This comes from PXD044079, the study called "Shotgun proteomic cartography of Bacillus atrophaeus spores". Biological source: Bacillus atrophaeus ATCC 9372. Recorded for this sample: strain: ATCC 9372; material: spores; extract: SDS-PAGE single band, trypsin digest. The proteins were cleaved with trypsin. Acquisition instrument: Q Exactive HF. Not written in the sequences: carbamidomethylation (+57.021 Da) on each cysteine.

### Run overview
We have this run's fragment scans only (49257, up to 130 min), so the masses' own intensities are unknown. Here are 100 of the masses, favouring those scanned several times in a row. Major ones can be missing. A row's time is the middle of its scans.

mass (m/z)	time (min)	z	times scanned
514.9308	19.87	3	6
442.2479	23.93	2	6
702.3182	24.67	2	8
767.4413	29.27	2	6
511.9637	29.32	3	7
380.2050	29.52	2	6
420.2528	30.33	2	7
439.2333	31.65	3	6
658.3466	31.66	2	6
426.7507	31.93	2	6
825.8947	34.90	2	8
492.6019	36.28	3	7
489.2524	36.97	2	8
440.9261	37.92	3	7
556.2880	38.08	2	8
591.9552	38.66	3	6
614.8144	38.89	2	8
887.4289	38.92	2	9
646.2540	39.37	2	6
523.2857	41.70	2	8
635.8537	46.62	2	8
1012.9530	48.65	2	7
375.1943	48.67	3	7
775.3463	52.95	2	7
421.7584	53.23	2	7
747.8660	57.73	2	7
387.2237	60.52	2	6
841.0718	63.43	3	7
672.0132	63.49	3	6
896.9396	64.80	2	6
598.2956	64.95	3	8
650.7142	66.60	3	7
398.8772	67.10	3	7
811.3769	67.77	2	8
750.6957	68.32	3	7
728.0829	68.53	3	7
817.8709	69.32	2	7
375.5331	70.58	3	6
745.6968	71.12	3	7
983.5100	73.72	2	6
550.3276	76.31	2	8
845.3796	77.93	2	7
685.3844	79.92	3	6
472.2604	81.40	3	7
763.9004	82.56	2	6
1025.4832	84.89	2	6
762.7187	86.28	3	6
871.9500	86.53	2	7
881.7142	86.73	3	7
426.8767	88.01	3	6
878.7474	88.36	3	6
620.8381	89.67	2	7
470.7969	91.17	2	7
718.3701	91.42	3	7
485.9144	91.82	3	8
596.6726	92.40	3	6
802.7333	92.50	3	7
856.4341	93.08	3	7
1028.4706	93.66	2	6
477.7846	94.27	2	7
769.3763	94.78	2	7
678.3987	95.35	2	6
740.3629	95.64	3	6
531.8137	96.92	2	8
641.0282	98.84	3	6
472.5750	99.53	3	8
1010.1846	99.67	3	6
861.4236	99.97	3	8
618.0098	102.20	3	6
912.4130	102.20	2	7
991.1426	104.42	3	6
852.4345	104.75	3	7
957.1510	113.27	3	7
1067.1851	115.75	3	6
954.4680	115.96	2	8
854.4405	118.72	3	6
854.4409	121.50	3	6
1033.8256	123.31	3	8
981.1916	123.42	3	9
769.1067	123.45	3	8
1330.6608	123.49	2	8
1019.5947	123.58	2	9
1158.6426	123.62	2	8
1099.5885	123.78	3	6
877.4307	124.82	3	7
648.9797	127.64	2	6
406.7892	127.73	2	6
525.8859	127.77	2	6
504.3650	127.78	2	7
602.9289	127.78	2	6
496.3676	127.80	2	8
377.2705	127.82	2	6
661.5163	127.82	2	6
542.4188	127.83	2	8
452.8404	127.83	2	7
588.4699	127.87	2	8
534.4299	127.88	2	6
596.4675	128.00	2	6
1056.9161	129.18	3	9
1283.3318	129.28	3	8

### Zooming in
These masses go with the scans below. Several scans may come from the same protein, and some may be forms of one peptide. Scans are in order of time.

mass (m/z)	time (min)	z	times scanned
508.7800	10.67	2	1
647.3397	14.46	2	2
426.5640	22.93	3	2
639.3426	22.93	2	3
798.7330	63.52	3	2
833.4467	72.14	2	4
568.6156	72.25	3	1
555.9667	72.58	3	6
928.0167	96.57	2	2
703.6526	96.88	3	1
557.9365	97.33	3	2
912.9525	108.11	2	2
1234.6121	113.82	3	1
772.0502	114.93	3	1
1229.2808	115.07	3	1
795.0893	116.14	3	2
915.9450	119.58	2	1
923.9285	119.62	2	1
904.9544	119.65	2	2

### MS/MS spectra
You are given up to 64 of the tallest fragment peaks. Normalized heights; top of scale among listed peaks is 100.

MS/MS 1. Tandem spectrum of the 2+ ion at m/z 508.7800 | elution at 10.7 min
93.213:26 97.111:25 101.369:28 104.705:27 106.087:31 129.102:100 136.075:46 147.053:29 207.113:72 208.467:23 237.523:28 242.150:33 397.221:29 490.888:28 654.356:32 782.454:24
Match: AYKEKHQL
Confidence: 0.90
Protein: Glycerol dehydrogenase (gldA, A0ABM5LTC0)
Identified fragments: 136.075 (immonium Y) | 207.113 (a2) | 242.150 (y2-H2O) | 397.221 (y3) | 654.356 (y5) | 782.454 (y6)

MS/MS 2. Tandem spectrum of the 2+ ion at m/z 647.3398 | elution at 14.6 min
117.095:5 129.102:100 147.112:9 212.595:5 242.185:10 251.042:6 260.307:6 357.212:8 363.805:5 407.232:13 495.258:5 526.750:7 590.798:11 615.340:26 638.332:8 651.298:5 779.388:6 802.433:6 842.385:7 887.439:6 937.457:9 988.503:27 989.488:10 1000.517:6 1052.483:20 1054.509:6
Match: LKDASKEDIM[Oxidation]K
Confidence: 0.99
Protein: Glycerol dehydrogenase (gldA, A0ABM5LTC0)
Identified fragments: 129.102 (y1-H2O) | 147.112 (y1) | 242.185 (b2) | 357.212 (b3) | 407.232 (y3) | 526.750 (y9²⁺) | 590.798 (y10²⁺) | 615.340 (precursor-CH4SO²⁺) | 638.332 (precursor-H2O²⁺) | 651.298 (y5) | 779.388 (y6) | 887.439 (b8) | 937.457 (y8) | 1000.517 (b9) | 1052.483 (y9)

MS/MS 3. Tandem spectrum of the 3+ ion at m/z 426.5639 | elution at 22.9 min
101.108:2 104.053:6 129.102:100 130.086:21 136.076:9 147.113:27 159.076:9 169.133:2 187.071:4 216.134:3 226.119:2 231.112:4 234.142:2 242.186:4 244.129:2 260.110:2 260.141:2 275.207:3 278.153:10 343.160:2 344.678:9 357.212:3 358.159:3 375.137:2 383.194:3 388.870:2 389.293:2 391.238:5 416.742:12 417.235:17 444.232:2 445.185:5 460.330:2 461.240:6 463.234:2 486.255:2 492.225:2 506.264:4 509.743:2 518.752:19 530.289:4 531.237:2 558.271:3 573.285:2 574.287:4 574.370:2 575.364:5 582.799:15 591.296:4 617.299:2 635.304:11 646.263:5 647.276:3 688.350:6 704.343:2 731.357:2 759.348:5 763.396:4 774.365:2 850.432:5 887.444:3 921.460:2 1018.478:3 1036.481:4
Against scan 2, this peptide measures about 16.00 Da lighter. The peaks in common include scan 2's b2, b3, b8 and y1. Moved by the same mass, divided by the ion's charge: scan 2's y3 to 391.238, y5 to 635.304, y6 to 763.396, y8 to 921.460, y9²⁺ to 518.752.
Match: LKDASKEDIMK
Confidence: 0.99
Protein: Glycerol dehydrogenase (gldA, A0ABM5LTC0)
Identified fragments: 101.108 (immonium K) | 104.053 (immonium M) | 129.102 (y1-H2O) | 130.086 (y1-NH3) | 147.113 (y1) | 242.186 (b2) | 260.141 (y2-H2O) | 278.153 (y2) | 357.212 (b3) | 358.159 (EDI internal) | 388.870 (y10³⁺) | 391.238 (y3) | 444.232 (b8²⁺) | 461.240 (y8²⁺) | 486.255 (KEDI internal) | 506.264 (y4) | 509.743 (y9-H2O²⁺) | 518.752 (y9²⁺) | 574.287 (y10-NH3²⁺) | 582.799 (y10²⁺) | 617.299 (y5-H2O) | 635.304 (y5) | 763.396 (y6) | 850.432 (y7) | 887.444 (b8) | 921.460 (y8) | 1018.478 (y9-H2O)

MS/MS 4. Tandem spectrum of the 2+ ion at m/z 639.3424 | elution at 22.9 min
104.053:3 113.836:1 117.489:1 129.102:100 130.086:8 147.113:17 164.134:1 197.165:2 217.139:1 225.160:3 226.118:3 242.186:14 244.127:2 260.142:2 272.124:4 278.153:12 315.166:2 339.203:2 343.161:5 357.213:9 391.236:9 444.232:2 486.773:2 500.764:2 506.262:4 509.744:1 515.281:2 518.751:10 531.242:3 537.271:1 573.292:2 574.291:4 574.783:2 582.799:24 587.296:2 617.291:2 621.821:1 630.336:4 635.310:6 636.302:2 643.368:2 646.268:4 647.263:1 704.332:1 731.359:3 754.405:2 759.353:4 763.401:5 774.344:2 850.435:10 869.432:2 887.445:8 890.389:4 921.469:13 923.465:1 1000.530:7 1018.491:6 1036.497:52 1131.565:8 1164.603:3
The same neutral mass as scan 3, at another charge and at about the same time. Recurring here: scan 3's y3, y4, y5, y6, y7, y8, y9²⁺ and y10²⁺.
Match: LKDASKEDIMK
Confidence: 0.99
Protein: Glycerol dehydrogenase (gldA, A0ABM5LTC0)
Identified fragments: 104.053 (immonium M) | 129.102 (y1-H2O) | 130.086 (y1-NH3) | 147.113 (y1) | 225.160 (b2-NH3) | 242.186 (b2) | 244.127 (KD internal) | 260.142 (y2-H2O) | 278.153 (y2) | 315.166 (KDA internal) | 339.203 (b3-H2O) | 357.213 (b3) | 391.236 (y3) | 500.764 (b9²⁺) | 506.262 (y4) | 509.744 (y9-H2O²⁺) | 515.281 (b5) | 518.751 (y9²⁺) | 574.291 (y10-NH3²⁺) | 582.799 (y10²⁺) | 617.291 (y5-H2O) | 630.336 (precursor-H2O²⁺) | 635.310 (y5) | 754.405 (b7-H2O) | 763.401 (y6) | 850.435 (y7) | 869.432 (b8-H2O) | 887.445 (b8) | 921.469 (y8) | 1000.530 (b9) | 1018.491 (y9-H2O) | 1036.497 (y9) | 1131.565 (b10)

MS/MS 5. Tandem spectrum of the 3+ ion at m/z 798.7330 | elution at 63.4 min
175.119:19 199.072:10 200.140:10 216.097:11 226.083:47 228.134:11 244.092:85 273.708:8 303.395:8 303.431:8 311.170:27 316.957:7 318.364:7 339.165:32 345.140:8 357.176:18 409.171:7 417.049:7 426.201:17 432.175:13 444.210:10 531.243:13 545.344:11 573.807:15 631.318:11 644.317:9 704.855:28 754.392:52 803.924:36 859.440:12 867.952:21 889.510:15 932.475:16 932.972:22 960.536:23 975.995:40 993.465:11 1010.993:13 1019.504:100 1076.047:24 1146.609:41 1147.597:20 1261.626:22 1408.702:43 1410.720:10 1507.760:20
Match: ENISSEQVVFN[Deamidated]GEASKEEIKR
Confidence: 0.99
Protein: Glycerol dehydrogenase (gldA, A0ABM5LTC0)
Identified fragments: 175.119 (y1) | 200.140 (y3-NH3²⁺) | 216.097 (a2) | 226.083 (b2-H2O) | 228.134 (NI internal) | 244.092 (b2) | 339.165 (b3-H2O) | 345.140 (SEQ internal) | 357.176 (b3) | 426.201 (b4-H2O) | 444.210 (b4) | 531.243 (b5) | 545.344 (y4) | 573.807 (y10²⁺) | 631.318 (y11²⁺) | 704.855 (y12²⁺) | 754.392 (y13²⁺) | 803.924 (y14²⁺) | 859.440 (y15-NH3²⁺) | 867.952 (y15²⁺) | 889.510 (y7) | 932.475 (y16²⁺) | 932.972 (y16²⁺ 13C) | 960.536 (y8) | 975.995 (y17²⁺) | 1010.993 (y18-NH3²⁺) | 1019.504 (y18²⁺) | 1076.047 (y19²⁺) | 1146.609 (y10) | 1261.626 (y11) | 1408.702 (y12) | 1507.760 (y13)

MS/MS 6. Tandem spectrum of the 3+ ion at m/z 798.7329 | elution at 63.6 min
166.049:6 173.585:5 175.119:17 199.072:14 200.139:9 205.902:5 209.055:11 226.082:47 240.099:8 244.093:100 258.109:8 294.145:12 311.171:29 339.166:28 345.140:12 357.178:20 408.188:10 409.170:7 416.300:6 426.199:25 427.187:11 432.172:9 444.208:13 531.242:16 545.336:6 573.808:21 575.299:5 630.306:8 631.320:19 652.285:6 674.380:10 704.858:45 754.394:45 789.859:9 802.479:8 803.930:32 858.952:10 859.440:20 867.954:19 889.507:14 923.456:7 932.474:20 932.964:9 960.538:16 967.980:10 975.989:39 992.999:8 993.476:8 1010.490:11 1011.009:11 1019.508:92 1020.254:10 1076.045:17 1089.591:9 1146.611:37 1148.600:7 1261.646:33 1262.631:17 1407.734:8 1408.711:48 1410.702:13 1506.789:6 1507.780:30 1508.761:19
The same precursor as scan 5 and at about the same time. Shared peaks include that scan's y13, y13²⁺, y14²⁺, y15²⁺, y16²⁺, y17²⁺, y18²⁺ and y19²⁺.
Match: ENISSEQVVFN[Deamidated]GEASKEEIKR
Confidence: 0.99
Protein: Glycerol dehydrogenase (gldA, A0ABM5LTC0)
Identified fragments: 175.119 (y1) | 200.139 (y3-NH3²⁺) | 226.082 (b2-H2O) | 240.099 (EQ-H2O internal) | 244.093 (b2) | 258.109 (EQ internal) | 339.166 (b3-H2O) | 345.140 (SEQ internal) | 357.178 (b3) | 416.300 (y3) | 426.199 (b4-H2O) | 427.187 (b4-NH3) | 432.172 (SSEQ internal) | 444.208 (b4) | 531.242 (b5) | 545.336 (y4) | 573.808 (y10²⁺) | 631.320 (y11²⁺) | 674.380 (y5) | 704.858 (y12²⁺) | 754.394 (y13²⁺) | 802.479 (y6) | 803.930 (y14²⁺) | 858.952 (y15-H2O²⁺) | 859.440 (y15-NH3²⁺) | 867.954 (y15²⁺) | 889.507 (y7) | 923.456 (y16-H2O²⁺) | 932.474 (y16²⁺) | 960.538 (y8) | 975.989 (y17²⁺) | 1010.490 (y18-H2O²⁺) | 1011.009 (y18-NH3²⁺) | 1019.508 (y18²⁺) | 1076.045 (y19²⁺) | 1089.591 (y9) | 1146.611 (y10) | 1261.646 (y11) | 1408.711 (y12) | 1507.780 (y13)

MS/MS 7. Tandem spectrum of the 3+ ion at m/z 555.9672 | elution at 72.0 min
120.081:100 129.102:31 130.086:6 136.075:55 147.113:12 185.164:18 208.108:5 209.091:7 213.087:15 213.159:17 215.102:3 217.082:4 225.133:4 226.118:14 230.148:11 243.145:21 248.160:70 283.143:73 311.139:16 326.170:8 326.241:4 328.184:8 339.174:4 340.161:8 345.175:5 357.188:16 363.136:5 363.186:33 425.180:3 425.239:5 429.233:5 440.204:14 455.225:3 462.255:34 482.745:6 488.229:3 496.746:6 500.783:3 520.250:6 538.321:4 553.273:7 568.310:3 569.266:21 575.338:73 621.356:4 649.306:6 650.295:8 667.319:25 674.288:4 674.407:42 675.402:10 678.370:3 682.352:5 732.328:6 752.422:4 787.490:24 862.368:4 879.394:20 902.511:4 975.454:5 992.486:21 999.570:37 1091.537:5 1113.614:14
Match: FYNKNPDLVLVDTK
Confidence: 0.99
Protein: Glycerol dehydrogenase (gldA, A0ABM5LTC0)
Identified fragments: 120.081 (immonium F) | 129.102 (y1-H2O) | 130.086 (y1-NH3) | 136.075 (immonium Y) | 147.113 (y1) | 185.164 (LV-CO internal) | 213.087 (PD internal) | 213.159 (LV internal) | 215.102 (VD internal) | 217.082 (DT internal) | 230.148 (y2-H2O) | 243.145 (NK internal) | 248.160 (y2) | 283.143 (a2) | 311.139 (b2) | 326.170 (PDL internal) | 326.241 (LVL internal) | 328.184 (DLV internal) | 345.175 (y3-H2O) | 357.188 (NKN internal) | 363.186 (y3) | 425.180 (b3) | 425.239 (PDLV internal) | 429.233 (LVDT internal) | 440.204 (b7²⁺) | 455.225 (KNPD internal) | 462.255 (y4) | 488.229 (b8-NH3²⁺) | 496.746 (b8²⁺) | 520.250 (YNKN internal) | 538.321 (PDLVL internal) | 553.273 (b4) | 575.338 (y5) | 621.356 (y11²⁺) | 649.306 (b5-H2O) | 650.295 (b5-NH3) | 667.319 (b5) | 674.407 (y6) | 787.490 (y7) | 862.368 (b7-NH3) | 879.394 (b7) | 902.511 (y8) | 975.454 (b8-NH3) | 992.486 (b8) | 999.570 (y9) | 1113.614 (y10)

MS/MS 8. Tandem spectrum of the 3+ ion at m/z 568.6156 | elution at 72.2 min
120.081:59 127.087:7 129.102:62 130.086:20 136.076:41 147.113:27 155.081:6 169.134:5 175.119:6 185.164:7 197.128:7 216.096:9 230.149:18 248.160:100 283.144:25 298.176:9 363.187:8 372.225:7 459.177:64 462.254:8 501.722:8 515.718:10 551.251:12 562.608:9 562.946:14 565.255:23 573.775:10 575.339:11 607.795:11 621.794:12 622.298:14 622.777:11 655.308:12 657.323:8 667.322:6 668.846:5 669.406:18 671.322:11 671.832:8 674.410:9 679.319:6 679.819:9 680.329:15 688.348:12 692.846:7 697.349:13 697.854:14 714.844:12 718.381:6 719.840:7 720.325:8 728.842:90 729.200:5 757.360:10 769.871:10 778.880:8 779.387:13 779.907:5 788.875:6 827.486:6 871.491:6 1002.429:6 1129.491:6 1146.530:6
Compared with scan 7, the neutral mass is about 37.95 Da heavier. The peaks in common include that scan's b5, y1, y2, y3, y4, y5 and y6. Moved by the same mass, divided by the ion's charge: that scan's b7²⁺ to 459.177, b8²⁺ to 515.718.
Match: FYNKNPDLVLVDTK with a calcium ion in place of two protons (+37.947 Da) (unlocalised)
Confidence: 0.90
Protein: Glycerol dehydrogenase (gldA, A0ABM5LTC0)
Identified fragments: 120.081 (immonium F) | 129.102 (y1-H2O) | 130.086 (y1-NH3) | 136.076 (immonium Y) | 147.113 (y1) | 230.149 (y2-H2O) | 248.160 (y2) | 283.144 (a2) | 363.187 (y3) | 459.177 (b7²⁺) | 462.254 (y4) | 515.718 (b8²⁺) | 562.608 (precursor-H2O³⁺) | 562.946 (precursor-H2O³⁺ 13C) | 565.255 (b9²⁺) | 575.339 (y5) | 621.794 (b10²⁺) | 622.298 (b10²⁺ 13C) | 667.322 (b5) | 671.322 (b11²⁺) | 674.410 (y6) | 688.348 (y12-H2O²⁺) | 697.349 (y12²⁺) | 697.854 (y12²⁺ 13C) | 719.840 (b12-H2O²⁺) | 720.325 (b12-NH3²⁺) | 728.842 (b12²⁺) | 769.871 (y13-H2O²⁺) | 778.880 (y13²⁺) | 779.387 (y13²⁺ 13C) | 1129.491 (b9)

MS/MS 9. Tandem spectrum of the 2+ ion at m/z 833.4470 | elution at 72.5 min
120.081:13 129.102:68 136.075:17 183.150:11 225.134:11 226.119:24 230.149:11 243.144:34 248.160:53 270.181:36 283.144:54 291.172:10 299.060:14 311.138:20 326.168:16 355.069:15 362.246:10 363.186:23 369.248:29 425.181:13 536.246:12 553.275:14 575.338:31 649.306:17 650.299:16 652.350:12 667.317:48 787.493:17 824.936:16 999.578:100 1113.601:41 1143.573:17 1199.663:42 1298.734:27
Same neutral mass as scan 7, in a different charge state and at about the same time. The peaks in common include scan 7's b3, b4, b5, y2, y3, y5, y7 and y9.
Match: FYNKNPDLVLVDTK
Confidence: 0.99
Protein: Glycerol dehydrogenase (gldA, A0ABM5LTC0)
Identified fragments: 120.081 (immonium F) | 129.102 (y1-H2O) | 136.075 (immonium Y) | 230.149 (y2-H2O) | 243.144 (NK internal) | 248.160 (y2) | 283.144 (a2) | 311.138 (b2) | 326.168 (PDL internal) | 363.186 (y3) | 425.181 (b3) | 536.246 (b4-NH3) | 553.275 (b4) | 575.338 (y5) | 649.306 (b5-H2O) | 652.350 (b11²⁺) | 667.317 (b5) | 787.493 (y7) | 824.936 (precursor-NH3²⁺) | 999.578 (y9)

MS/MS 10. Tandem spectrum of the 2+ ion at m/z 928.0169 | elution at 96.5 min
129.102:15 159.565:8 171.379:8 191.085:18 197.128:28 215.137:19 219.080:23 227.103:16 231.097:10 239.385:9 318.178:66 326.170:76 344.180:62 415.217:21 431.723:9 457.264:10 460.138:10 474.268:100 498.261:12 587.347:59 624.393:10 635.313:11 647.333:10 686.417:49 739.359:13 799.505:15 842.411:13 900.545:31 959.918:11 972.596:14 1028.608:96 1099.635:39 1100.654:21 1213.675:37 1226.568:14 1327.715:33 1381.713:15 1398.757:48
Match: ITEIANNAGATIVIGVGGGK
Confidence: 0.99
Protein: Glycerol dehydrogenase (gldA, A0ABM5LTC0)
Identified fragments: 129.102 (y1-H2O) | 197.128 (b2-H2O) | 215.137 (b2) | 231.097 (TE internal) | 318.178 (y4) | 326.170 (b3-H2O) | 344.180 (b3) | 415.217 (TEIA internal) | 457.264 (b4) | 474.268 (y6) | 587.347 (y7) | 686.417 (y8) | 739.359 (b7-NH3) | 799.505 (y9) | 900.545 (y10) | 1028.608 (y12) | 1099.635 (y13) | 1213.675 (y14) | 1327.715 (y15) | 1381.713 (y16-NH3) | 1398.757 (y16)

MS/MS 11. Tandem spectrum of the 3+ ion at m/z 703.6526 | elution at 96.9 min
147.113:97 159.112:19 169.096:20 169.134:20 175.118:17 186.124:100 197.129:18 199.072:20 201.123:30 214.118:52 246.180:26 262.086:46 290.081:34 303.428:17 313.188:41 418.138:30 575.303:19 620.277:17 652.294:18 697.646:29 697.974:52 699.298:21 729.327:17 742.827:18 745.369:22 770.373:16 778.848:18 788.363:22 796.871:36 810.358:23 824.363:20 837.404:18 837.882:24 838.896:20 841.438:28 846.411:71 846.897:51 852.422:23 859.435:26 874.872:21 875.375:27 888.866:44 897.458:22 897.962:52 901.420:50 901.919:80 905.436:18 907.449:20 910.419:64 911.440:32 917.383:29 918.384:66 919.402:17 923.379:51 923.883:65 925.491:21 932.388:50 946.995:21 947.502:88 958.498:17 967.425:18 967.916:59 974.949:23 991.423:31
Match: no peptide assigned

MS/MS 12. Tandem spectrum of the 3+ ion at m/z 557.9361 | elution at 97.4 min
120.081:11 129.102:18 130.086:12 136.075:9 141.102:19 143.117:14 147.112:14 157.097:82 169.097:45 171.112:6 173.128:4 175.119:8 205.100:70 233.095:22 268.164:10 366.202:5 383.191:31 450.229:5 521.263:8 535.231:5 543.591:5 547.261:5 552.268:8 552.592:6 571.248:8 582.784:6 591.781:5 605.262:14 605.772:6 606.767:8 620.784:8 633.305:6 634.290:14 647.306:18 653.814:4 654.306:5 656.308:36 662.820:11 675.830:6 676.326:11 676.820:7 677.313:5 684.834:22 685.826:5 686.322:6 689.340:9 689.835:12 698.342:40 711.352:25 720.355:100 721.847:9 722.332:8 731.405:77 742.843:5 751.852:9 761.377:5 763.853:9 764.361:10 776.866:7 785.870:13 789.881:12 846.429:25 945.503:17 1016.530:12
Match: TMAGGITTIAGEAIAEK and a calcium ion in place of two protons (+37.947 Da), position not fixed by the fragments
Confidence: 0.30
Could also be: other (0.70)
Protein: Glycerol dehydrogenase (gldA, A0ABM5LTC0), if the peptide is right
Identified fragments: 129.102 (y1-H2O) | 130.086 (y1-NH3) | 147.112 (y1) | 205.100 (a2) | 233.095 (b2) | 552.268 (precursor-NH3³⁺) | 675.830 (y14-H2O²⁺) | 676.326 (y14-NH3²⁺) | 684.834 (y14²⁺) | 711.352 (y15-H2O²⁺) | 720.355 (y15²⁺) | 776.866 (y16-H2O²⁺) | 785.870 (y16²⁺) | 846.429 (b9)

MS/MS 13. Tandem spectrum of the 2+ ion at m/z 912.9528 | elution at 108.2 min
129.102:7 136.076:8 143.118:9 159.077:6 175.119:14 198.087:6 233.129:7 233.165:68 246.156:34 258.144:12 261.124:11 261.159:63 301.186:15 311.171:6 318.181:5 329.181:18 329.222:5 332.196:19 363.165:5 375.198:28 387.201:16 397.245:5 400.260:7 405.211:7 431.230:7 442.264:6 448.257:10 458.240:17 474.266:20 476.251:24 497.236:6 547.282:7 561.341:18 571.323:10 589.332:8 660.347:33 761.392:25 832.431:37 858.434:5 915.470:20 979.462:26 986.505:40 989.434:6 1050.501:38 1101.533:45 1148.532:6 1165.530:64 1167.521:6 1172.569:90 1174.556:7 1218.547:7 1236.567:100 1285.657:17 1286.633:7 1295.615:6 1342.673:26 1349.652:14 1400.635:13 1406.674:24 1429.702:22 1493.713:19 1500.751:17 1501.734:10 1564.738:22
Match: FLASGIADAM[Oxidation]ATWVEAR
Confidence: 0.99
Protein: Glycerol dehydrogenase (gldA, A0ABM5LTC0)
Identified fragments: 159.077 (AS internal) | 175.119 (y1) | 233.165 (a2) | 246.156 (y2) | 258.144 (SGI internal) | 261.159 (b2) | 329.181 (LASG internal) | 332.196 (b3) | 375.198 (y3) | 387.201 (TWV internal) | 448.257 (a5) | 458.240 (b5-H2O) | 474.266 (y4) | 476.251 (b5) | 561.341 (a6) | 571.323 (b6-H2O) | 589.332 (b6) | 660.347 (y5) | 761.392 (y6) | 832.431 (y7) | 915.470 (y8-CH4SO) | 979.462 (y8) | 986.505 (y9-CH4SO) | 1050.501 (y9) | 1101.533 (y10-CH4SO) | 1165.530 (y10) | 1172.569 (y11-CH4SO) | 1218.547 (y11-H2O) | 1236.567 (y11) | 1285.657 (y12-CH4SO) | 1342.673 (y13-CH4SO) | 1349.652 (y12) | 1406.674 (y13) | 1429.702 (y14-CH4SO) | 1493.713 (y14) | 1500.751 (y15-CH4SO) | 1564.738 (y15)

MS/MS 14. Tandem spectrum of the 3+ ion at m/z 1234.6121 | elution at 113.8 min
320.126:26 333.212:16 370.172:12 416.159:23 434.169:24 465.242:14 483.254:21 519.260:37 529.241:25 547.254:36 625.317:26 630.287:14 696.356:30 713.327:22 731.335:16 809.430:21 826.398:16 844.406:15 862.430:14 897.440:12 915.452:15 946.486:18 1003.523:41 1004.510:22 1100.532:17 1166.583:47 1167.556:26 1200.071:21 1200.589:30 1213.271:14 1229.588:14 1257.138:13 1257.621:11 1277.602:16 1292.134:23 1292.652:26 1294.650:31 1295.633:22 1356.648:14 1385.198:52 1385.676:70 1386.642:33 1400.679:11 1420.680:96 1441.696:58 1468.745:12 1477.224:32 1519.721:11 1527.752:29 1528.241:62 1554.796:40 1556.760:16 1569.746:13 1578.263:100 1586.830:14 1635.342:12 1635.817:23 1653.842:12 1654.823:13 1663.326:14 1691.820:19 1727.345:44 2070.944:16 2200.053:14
Match: TM[Oxidation]AGGITTIAGEAIAEKCEQVLFQYGHLAYESVK
Confidence: 0.99
Protein: Glycerol dehydrogenase (gldA, A0ABM5LTC0)
Identified fragments: 320.126 (b3) | 333.212 (y3) | 370.172 (b5-CH4SO) | 416.159 (b5-H2O) | 434.169 (b5) | 465.242 (y8-NH3²⁺) | 483.254 (b6-CH4SO) | 529.241 (b6-H2O) | 547.254 (b6) | 625.317 (y5) | 630.287 (b7-H2O) | 696.356 (y6) | 731.335 (b8-H2O) | 809.430 (y7) | 844.406 (b9-H2O) | 862.430 (b9) | 915.452 (b10-H2O) | 946.486 (y8) | 1003.523 (y9) | 1166.583 (y10) | 1200.071 (y20²⁺) | 1213.271 (precursor-CH4SO³⁺) | 1277.602 (y11-NH3) | 1292.134 (y22²⁺) | 1294.650 (y11) | 1356.648 (y23²⁺) | 1385.198 (y24²⁺) | 1420.680 (y25²⁺) | 1441.696 (y12) | 1468.745 (y26-NH3²⁺) | 1477.224 (y26²⁺) | 1527.752 (y27²⁺) | 1528.241 (y27²⁺ 13C) | 1554.796 (y13) | 1569.746 (y28-NH3²⁺) | 1578.263 (y28²⁺) | 1635.817 (y14-H2O) | 1653.842 (y14) | 1654.823 (y30-NH3²⁺) | 1663.326 (y30²⁺) | 1691.820 (y31²⁺) | 1727.345 (y32²⁺) | 2070.944 (y17)

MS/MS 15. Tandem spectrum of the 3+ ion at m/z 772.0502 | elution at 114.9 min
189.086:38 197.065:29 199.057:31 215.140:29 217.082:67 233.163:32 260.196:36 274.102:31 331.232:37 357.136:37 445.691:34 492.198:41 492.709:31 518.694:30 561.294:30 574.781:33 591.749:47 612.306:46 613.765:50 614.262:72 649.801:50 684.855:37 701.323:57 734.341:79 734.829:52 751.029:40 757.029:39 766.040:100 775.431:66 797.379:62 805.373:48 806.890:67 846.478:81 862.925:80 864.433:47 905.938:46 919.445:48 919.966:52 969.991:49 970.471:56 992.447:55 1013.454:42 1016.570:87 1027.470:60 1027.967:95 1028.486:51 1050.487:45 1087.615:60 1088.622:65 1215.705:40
Match: unassigned

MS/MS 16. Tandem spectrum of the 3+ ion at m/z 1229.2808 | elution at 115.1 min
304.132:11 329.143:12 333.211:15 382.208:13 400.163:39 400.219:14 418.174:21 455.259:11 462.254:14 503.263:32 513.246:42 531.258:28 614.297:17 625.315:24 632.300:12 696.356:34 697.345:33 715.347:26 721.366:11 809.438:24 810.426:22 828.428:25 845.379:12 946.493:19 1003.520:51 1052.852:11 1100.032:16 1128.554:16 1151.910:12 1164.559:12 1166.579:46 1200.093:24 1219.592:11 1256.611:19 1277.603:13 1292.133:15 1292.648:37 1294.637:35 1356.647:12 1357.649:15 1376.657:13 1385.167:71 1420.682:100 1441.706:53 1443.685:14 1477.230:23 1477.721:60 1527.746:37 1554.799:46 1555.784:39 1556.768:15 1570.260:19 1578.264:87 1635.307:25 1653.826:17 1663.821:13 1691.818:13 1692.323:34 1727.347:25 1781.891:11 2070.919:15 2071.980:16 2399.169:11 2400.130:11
Relative to scan 14, this peptide measures about 15.99 Da lighter. Recurring here: scan 14's y22²⁺, y23²⁺, y25²⁺, y26²⁺, y27²⁺, y28²⁺, y31²⁺ and y32²⁺. Shifted by that mass: scan 14's b3 to 304.132, b5 to 418.174, b6 to 531.258.
Match: TMAGGITTIAGEAIAEKCEQVLFQYGHLAYESVK
Confidence: 0.99
Protein: Glycerol dehydrogenase (gldA, A0ABM5LTC0)
Identified fragments: 304.132 (b3) | 329.143 (AGEA internal) | 333.211 (y3) | 400.163 (b5-H2O) | 418.174 (b5) | 462.254 (y4) | 503.263 (a6) | 513.246 (b6-H2O) | 531.258 (b6) | 614.297 (b7-H2O) | 625.315 (y5) | 632.300 (b7) | 696.356 (y6) | 715.347 (b8-H2O) | 721.366 (y12²⁺) | 809.438 (y7) | 828.428 (b9-H2O) | 946.493 (y8) | 1003.520 (y9) | 1100.032 (y18²⁺) | 1151.910 (y32³⁺) | 1164.559 (y19²⁺) | 1166.579 (y10) | 1200.093 (y20²⁺) | 1256.611 (y21²⁺) | 1277.603 (y11-NH3) | 1292.133 (y22²⁺) | 1294.637 (y11) | 1356.647 (y23²⁺) | 1376.657 (y24-NH3²⁺) | 1385.167 (y24²⁺) | 1420.682 (y25²⁺) | 1441.706 (y12) | 1477.230 (y26²⁺) | 1477.721 (y26²⁺ 13C) | 1527.746 (y27²⁺) | 1554.799 (y13) | 1578.264 (y28²⁺) | 1653.826 (y14) | 1691.818 (y31²⁺) | 1692.323 (y31²⁺ 13C) | 1727.347 (y32²⁺) | 1781.891 (y15) | 2399.169 (y20)

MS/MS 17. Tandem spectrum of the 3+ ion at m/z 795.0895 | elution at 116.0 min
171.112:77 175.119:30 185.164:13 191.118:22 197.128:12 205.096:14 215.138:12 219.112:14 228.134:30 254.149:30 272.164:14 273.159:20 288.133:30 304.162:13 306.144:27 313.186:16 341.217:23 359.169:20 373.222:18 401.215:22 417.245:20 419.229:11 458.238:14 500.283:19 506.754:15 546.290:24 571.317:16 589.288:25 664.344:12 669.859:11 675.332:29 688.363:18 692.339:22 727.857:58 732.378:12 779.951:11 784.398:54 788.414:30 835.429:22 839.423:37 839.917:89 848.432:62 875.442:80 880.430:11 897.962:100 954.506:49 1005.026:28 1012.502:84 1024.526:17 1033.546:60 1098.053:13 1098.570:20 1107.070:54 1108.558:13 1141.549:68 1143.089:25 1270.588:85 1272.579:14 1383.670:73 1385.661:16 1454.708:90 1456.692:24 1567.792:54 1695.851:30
Match: VAFGTLVQLALEEHSLEEIER
Confidence: 0.99
Protein: Glycerol dehydrogenase (gldA, A0ABM5LTC0)
Identified fragments: 171.112 (b2) | 175.119 (y1) | 191.118 (AF-CO internal) | 197.128 (TL-H2O internal) | 205.096 (FG internal) | 215.138 (TL internal) | 219.112 (AF internal) | 228.134 (VQ internal) | 288.133 (FGT-H2O internal) | 304.162 (y2) | 306.144 (FGT internal) | 313.186 (QLA internal) | 341.217 (LVQ internal) | 417.245 (y3) | 419.229 (FGTL internal) | 458.238 (b5-H2O) | 506.754 (y8²⁺) | 546.290 (y4) | 571.317 (b6-H2O) | 675.332 (y5) | 692.339 (y11²⁺) | 727.857 (y12²⁺) | 784.398 (y13²⁺) | 788.414 (y6) | 839.423 (y14-H2O²⁺) | 839.917 (y14-NH3²⁺) | 848.432 (y14²⁺) | 875.442 (y7) | 897.962 (y15²⁺) | 954.506 (y16²⁺) | 1005.026 (y17²⁺) | 1012.502 (y8) | 1024.526 (y18-H2O²⁺) | 1033.546 (y18²⁺) | 1098.570 (y19-NH3²⁺) | 1107.070 (y19²⁺) | 1141.549 (y9) | 1270.588 (y10) | 1383.670 (y11) | 1454.708 (y12) | 1567.792 (y13) | 1695.851 (y14)

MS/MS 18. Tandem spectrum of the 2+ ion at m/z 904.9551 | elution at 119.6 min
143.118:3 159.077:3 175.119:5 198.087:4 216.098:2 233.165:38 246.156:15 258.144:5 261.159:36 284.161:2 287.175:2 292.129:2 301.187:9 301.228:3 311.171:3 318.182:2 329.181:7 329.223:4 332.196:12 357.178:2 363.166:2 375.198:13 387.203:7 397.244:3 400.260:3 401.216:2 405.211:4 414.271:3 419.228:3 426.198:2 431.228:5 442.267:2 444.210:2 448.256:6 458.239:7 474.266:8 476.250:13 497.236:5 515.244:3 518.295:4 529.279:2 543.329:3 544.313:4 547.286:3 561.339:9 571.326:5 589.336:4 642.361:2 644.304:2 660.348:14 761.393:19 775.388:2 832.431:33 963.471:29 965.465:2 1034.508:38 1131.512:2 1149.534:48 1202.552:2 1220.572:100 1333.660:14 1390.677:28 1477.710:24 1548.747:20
Compared with scan 13, this peptide measures about 16.00 Da lighter. Shared peaks include scan 13's b6, y1, y2, y3, y4, y5, y6 and y7. Shifted by that mass: that scan's y8 to 963.471, y9 to 1034.508, y10 to 1149.534, y11 to 1220.572, y12 to 1333.660.
Match: FLASGIADAMATWVEAR
Confidence: 0.99
Protein: Glycerol dehydrogenase (gldA, A0ABM5LTC0)
Identified fragments: 159.077 (AS internal) | 175.119 (y1) | 198.087 (ASG-H2O internal) | 216.098 (ASG internal) | 233.165 (a2) | 246.156 (y2) | 258.144 (SGI internal) | 261.159 (b2) | 329.181 (LASG internal) | 332.196 (b3) | 357.178 (GIAD internal) | 375.198 (y3) | 387.203 (TWV internal) | 401.216 (b4-H2O) | 419.228 (b4) | 448.256 (a5) | 458.239 (b5-H2O) | 474.266 (y4) | 476.250 (b5) | 561.339 (a6) | 571.326 (b6-H2O) | 589.336 (b6) | 642.361 (b7-H2O) | 660.348 (y5) | 761.393 (y6) | 832.431 (y7) | 963.471 (y8) | 1034.508 (y9) | 1149.534 (y10) | 1202.552 (y11-H2O) | 1220.572 (y11) | 1333.660 (y12) | 1390.677 (y13) | 1477.710 (y14) | 1548.747 (y15)

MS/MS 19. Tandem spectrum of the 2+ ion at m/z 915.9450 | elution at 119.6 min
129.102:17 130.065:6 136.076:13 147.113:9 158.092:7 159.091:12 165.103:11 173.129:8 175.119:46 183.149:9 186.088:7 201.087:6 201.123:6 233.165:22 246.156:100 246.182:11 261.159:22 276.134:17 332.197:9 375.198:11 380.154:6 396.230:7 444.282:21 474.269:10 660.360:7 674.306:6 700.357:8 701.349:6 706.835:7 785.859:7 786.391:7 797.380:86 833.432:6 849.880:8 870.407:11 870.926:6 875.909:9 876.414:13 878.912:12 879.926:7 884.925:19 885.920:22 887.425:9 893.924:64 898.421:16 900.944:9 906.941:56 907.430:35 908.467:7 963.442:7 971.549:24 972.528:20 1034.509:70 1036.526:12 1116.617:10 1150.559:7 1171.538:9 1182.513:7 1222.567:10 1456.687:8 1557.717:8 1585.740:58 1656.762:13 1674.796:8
Against scan 18, this peptide measures about 21.98 Da heavier. Recurring here: scan 18's b2, b3, y1, y2, y3, y4 and y9.
Match: FLASGIADAMATWVEAR plus a sodium ion in place of a proton (+21.982 Da), site not determined
Confidence: 0.90
Protein: Glycerol dehydrogenase (gldA, A0ABM5LTC0)
Identified fragments: 158.092 (y1-NH3) | 159.091 (immonium W) | 175.119 (y1) | 201.087 (EA internal) | 233.165 (a2) | 246.156 (y2) | 261.159 (b2) | 332.197 (b3) | 375.198 (y3) | 474.269 (y4) | 706.835 (y13²⁺) | 785.859 (y15²⁺) | 797.380 (b8) | 906.941 (precursor-H2O²⁺) | 907.430 (precursor-NH3²⁺) | 1034.509 (y9) | 1171.538 (b12) | 1456.687 (b14) | 1585.740 (b15) | 1656.762 (b16)

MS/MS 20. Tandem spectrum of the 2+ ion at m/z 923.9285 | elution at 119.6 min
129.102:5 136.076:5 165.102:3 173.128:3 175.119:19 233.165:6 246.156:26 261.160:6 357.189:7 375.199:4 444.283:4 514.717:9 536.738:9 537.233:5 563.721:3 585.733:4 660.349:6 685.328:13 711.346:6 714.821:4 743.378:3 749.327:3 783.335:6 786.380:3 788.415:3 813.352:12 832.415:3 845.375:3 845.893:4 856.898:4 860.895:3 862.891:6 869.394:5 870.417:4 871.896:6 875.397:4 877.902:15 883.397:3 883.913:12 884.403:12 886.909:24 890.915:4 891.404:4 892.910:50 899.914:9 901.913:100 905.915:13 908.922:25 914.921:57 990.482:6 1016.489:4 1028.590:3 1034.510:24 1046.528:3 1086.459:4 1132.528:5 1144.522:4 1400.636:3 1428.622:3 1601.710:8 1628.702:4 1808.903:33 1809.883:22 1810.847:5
Against scan 18, this peptide measures about 37.95 Da heavier. Shared peaks include scan 18's b2, y1, y2, y3, y5 and y9. Moved by the same mass: scan 18's y13 to 1428.622.
Match: FLASGIADAMATWVEAR + a calcium ion in place of two protons (+37.947 Da) (site open)
Confidence: 0.90
Protein: Glycerol dehydrogenase (gldA, A0ABM5LTC0)
Identified fragments: 175.119 (y1) | 233.165 (a2) | 246.156 (y2) | 261.160 (b2) | 357.189 (y3-H2O) | 375.199 (y3) | 585.733 (y10-NH3²⁺) | 660.349 (y5) | 714.821 (y13²⁺) | 743.378 (y6-H2O) | 749.327 (y14-H2O²⁺) | 813.352 (b8) | 914.921 (precursor-H2O²⁺) | 1016.489 (y9-H2O) | 1034.510 (y9) | 1086.459 (b11) | 1428.622 (y13) | 1601.710 (b15)

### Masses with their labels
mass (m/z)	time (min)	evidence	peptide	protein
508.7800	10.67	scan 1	AYKEKHQL	gldA
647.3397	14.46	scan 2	LKDASKEDIM[Oxidation]K	gldA
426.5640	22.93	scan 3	LKDASKEDIMK	gldA
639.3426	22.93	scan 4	LKDASKEDIMK	gldA
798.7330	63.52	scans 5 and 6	ENISSEQVVFN[Deamidated]GEASKEEIKR	gldA
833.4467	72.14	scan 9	FYNKNPDLVLVDTK	gldA
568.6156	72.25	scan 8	FYNKNPDLVLVDTK with a calcium ion in place of two protons (+37.947 Da) (unlocalised)	gldA
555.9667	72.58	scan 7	FYNKNPDLVLVDTK	gldA
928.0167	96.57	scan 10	ITEIANNAGATIVIGVGGGK	gldA
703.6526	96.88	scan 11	unassigned	-
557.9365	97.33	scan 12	TMAGGITTIAGEAIAEK, carrying a calcium ion in place of two protons (+37.947 Da) at an undetermined site (only a guess)	gldA, if the peptide is right
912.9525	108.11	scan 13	FLASGIADAM[Oxidation]ATWVEAR	gldA
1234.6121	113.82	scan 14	TM[Oxidation]AGGITTIAGEAIAEKCEQVLFQYGHLAYESVK	gldA
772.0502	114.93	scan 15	unassigned	-
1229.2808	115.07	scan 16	TMAGGITTIAGEAIAEKCEQVLFQYGHLAYESVK	gldA
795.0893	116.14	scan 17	VAFGTLVQLALEEHSLEEIER	gldA
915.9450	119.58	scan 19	FLASGIADAMATWVEAR plus a sodium ion in place of a proton (+21.982 Da), site not determined	gldA
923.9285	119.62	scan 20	FLASGIADAMATWVEAR with a calcium ion in place of two protons (+37.947 Da); the site is not settled	gldA
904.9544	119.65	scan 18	FLASGIADAMATWVEAR	gldA

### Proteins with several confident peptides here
- Scans 1, 2, 3, 4, 5, 6, 7, 8, 9, 10, 13, 14, 16, 17, 18, 19 and 20: 8 peptides of Glycerol dehydrogenase (gldA, A0ABM5LTC0). These scans cover residues 90-130, 177-190, 199-215, 224-257, 311-331, 350-360 and 396-403 of its 403 residues. Scan 12 may belong here too.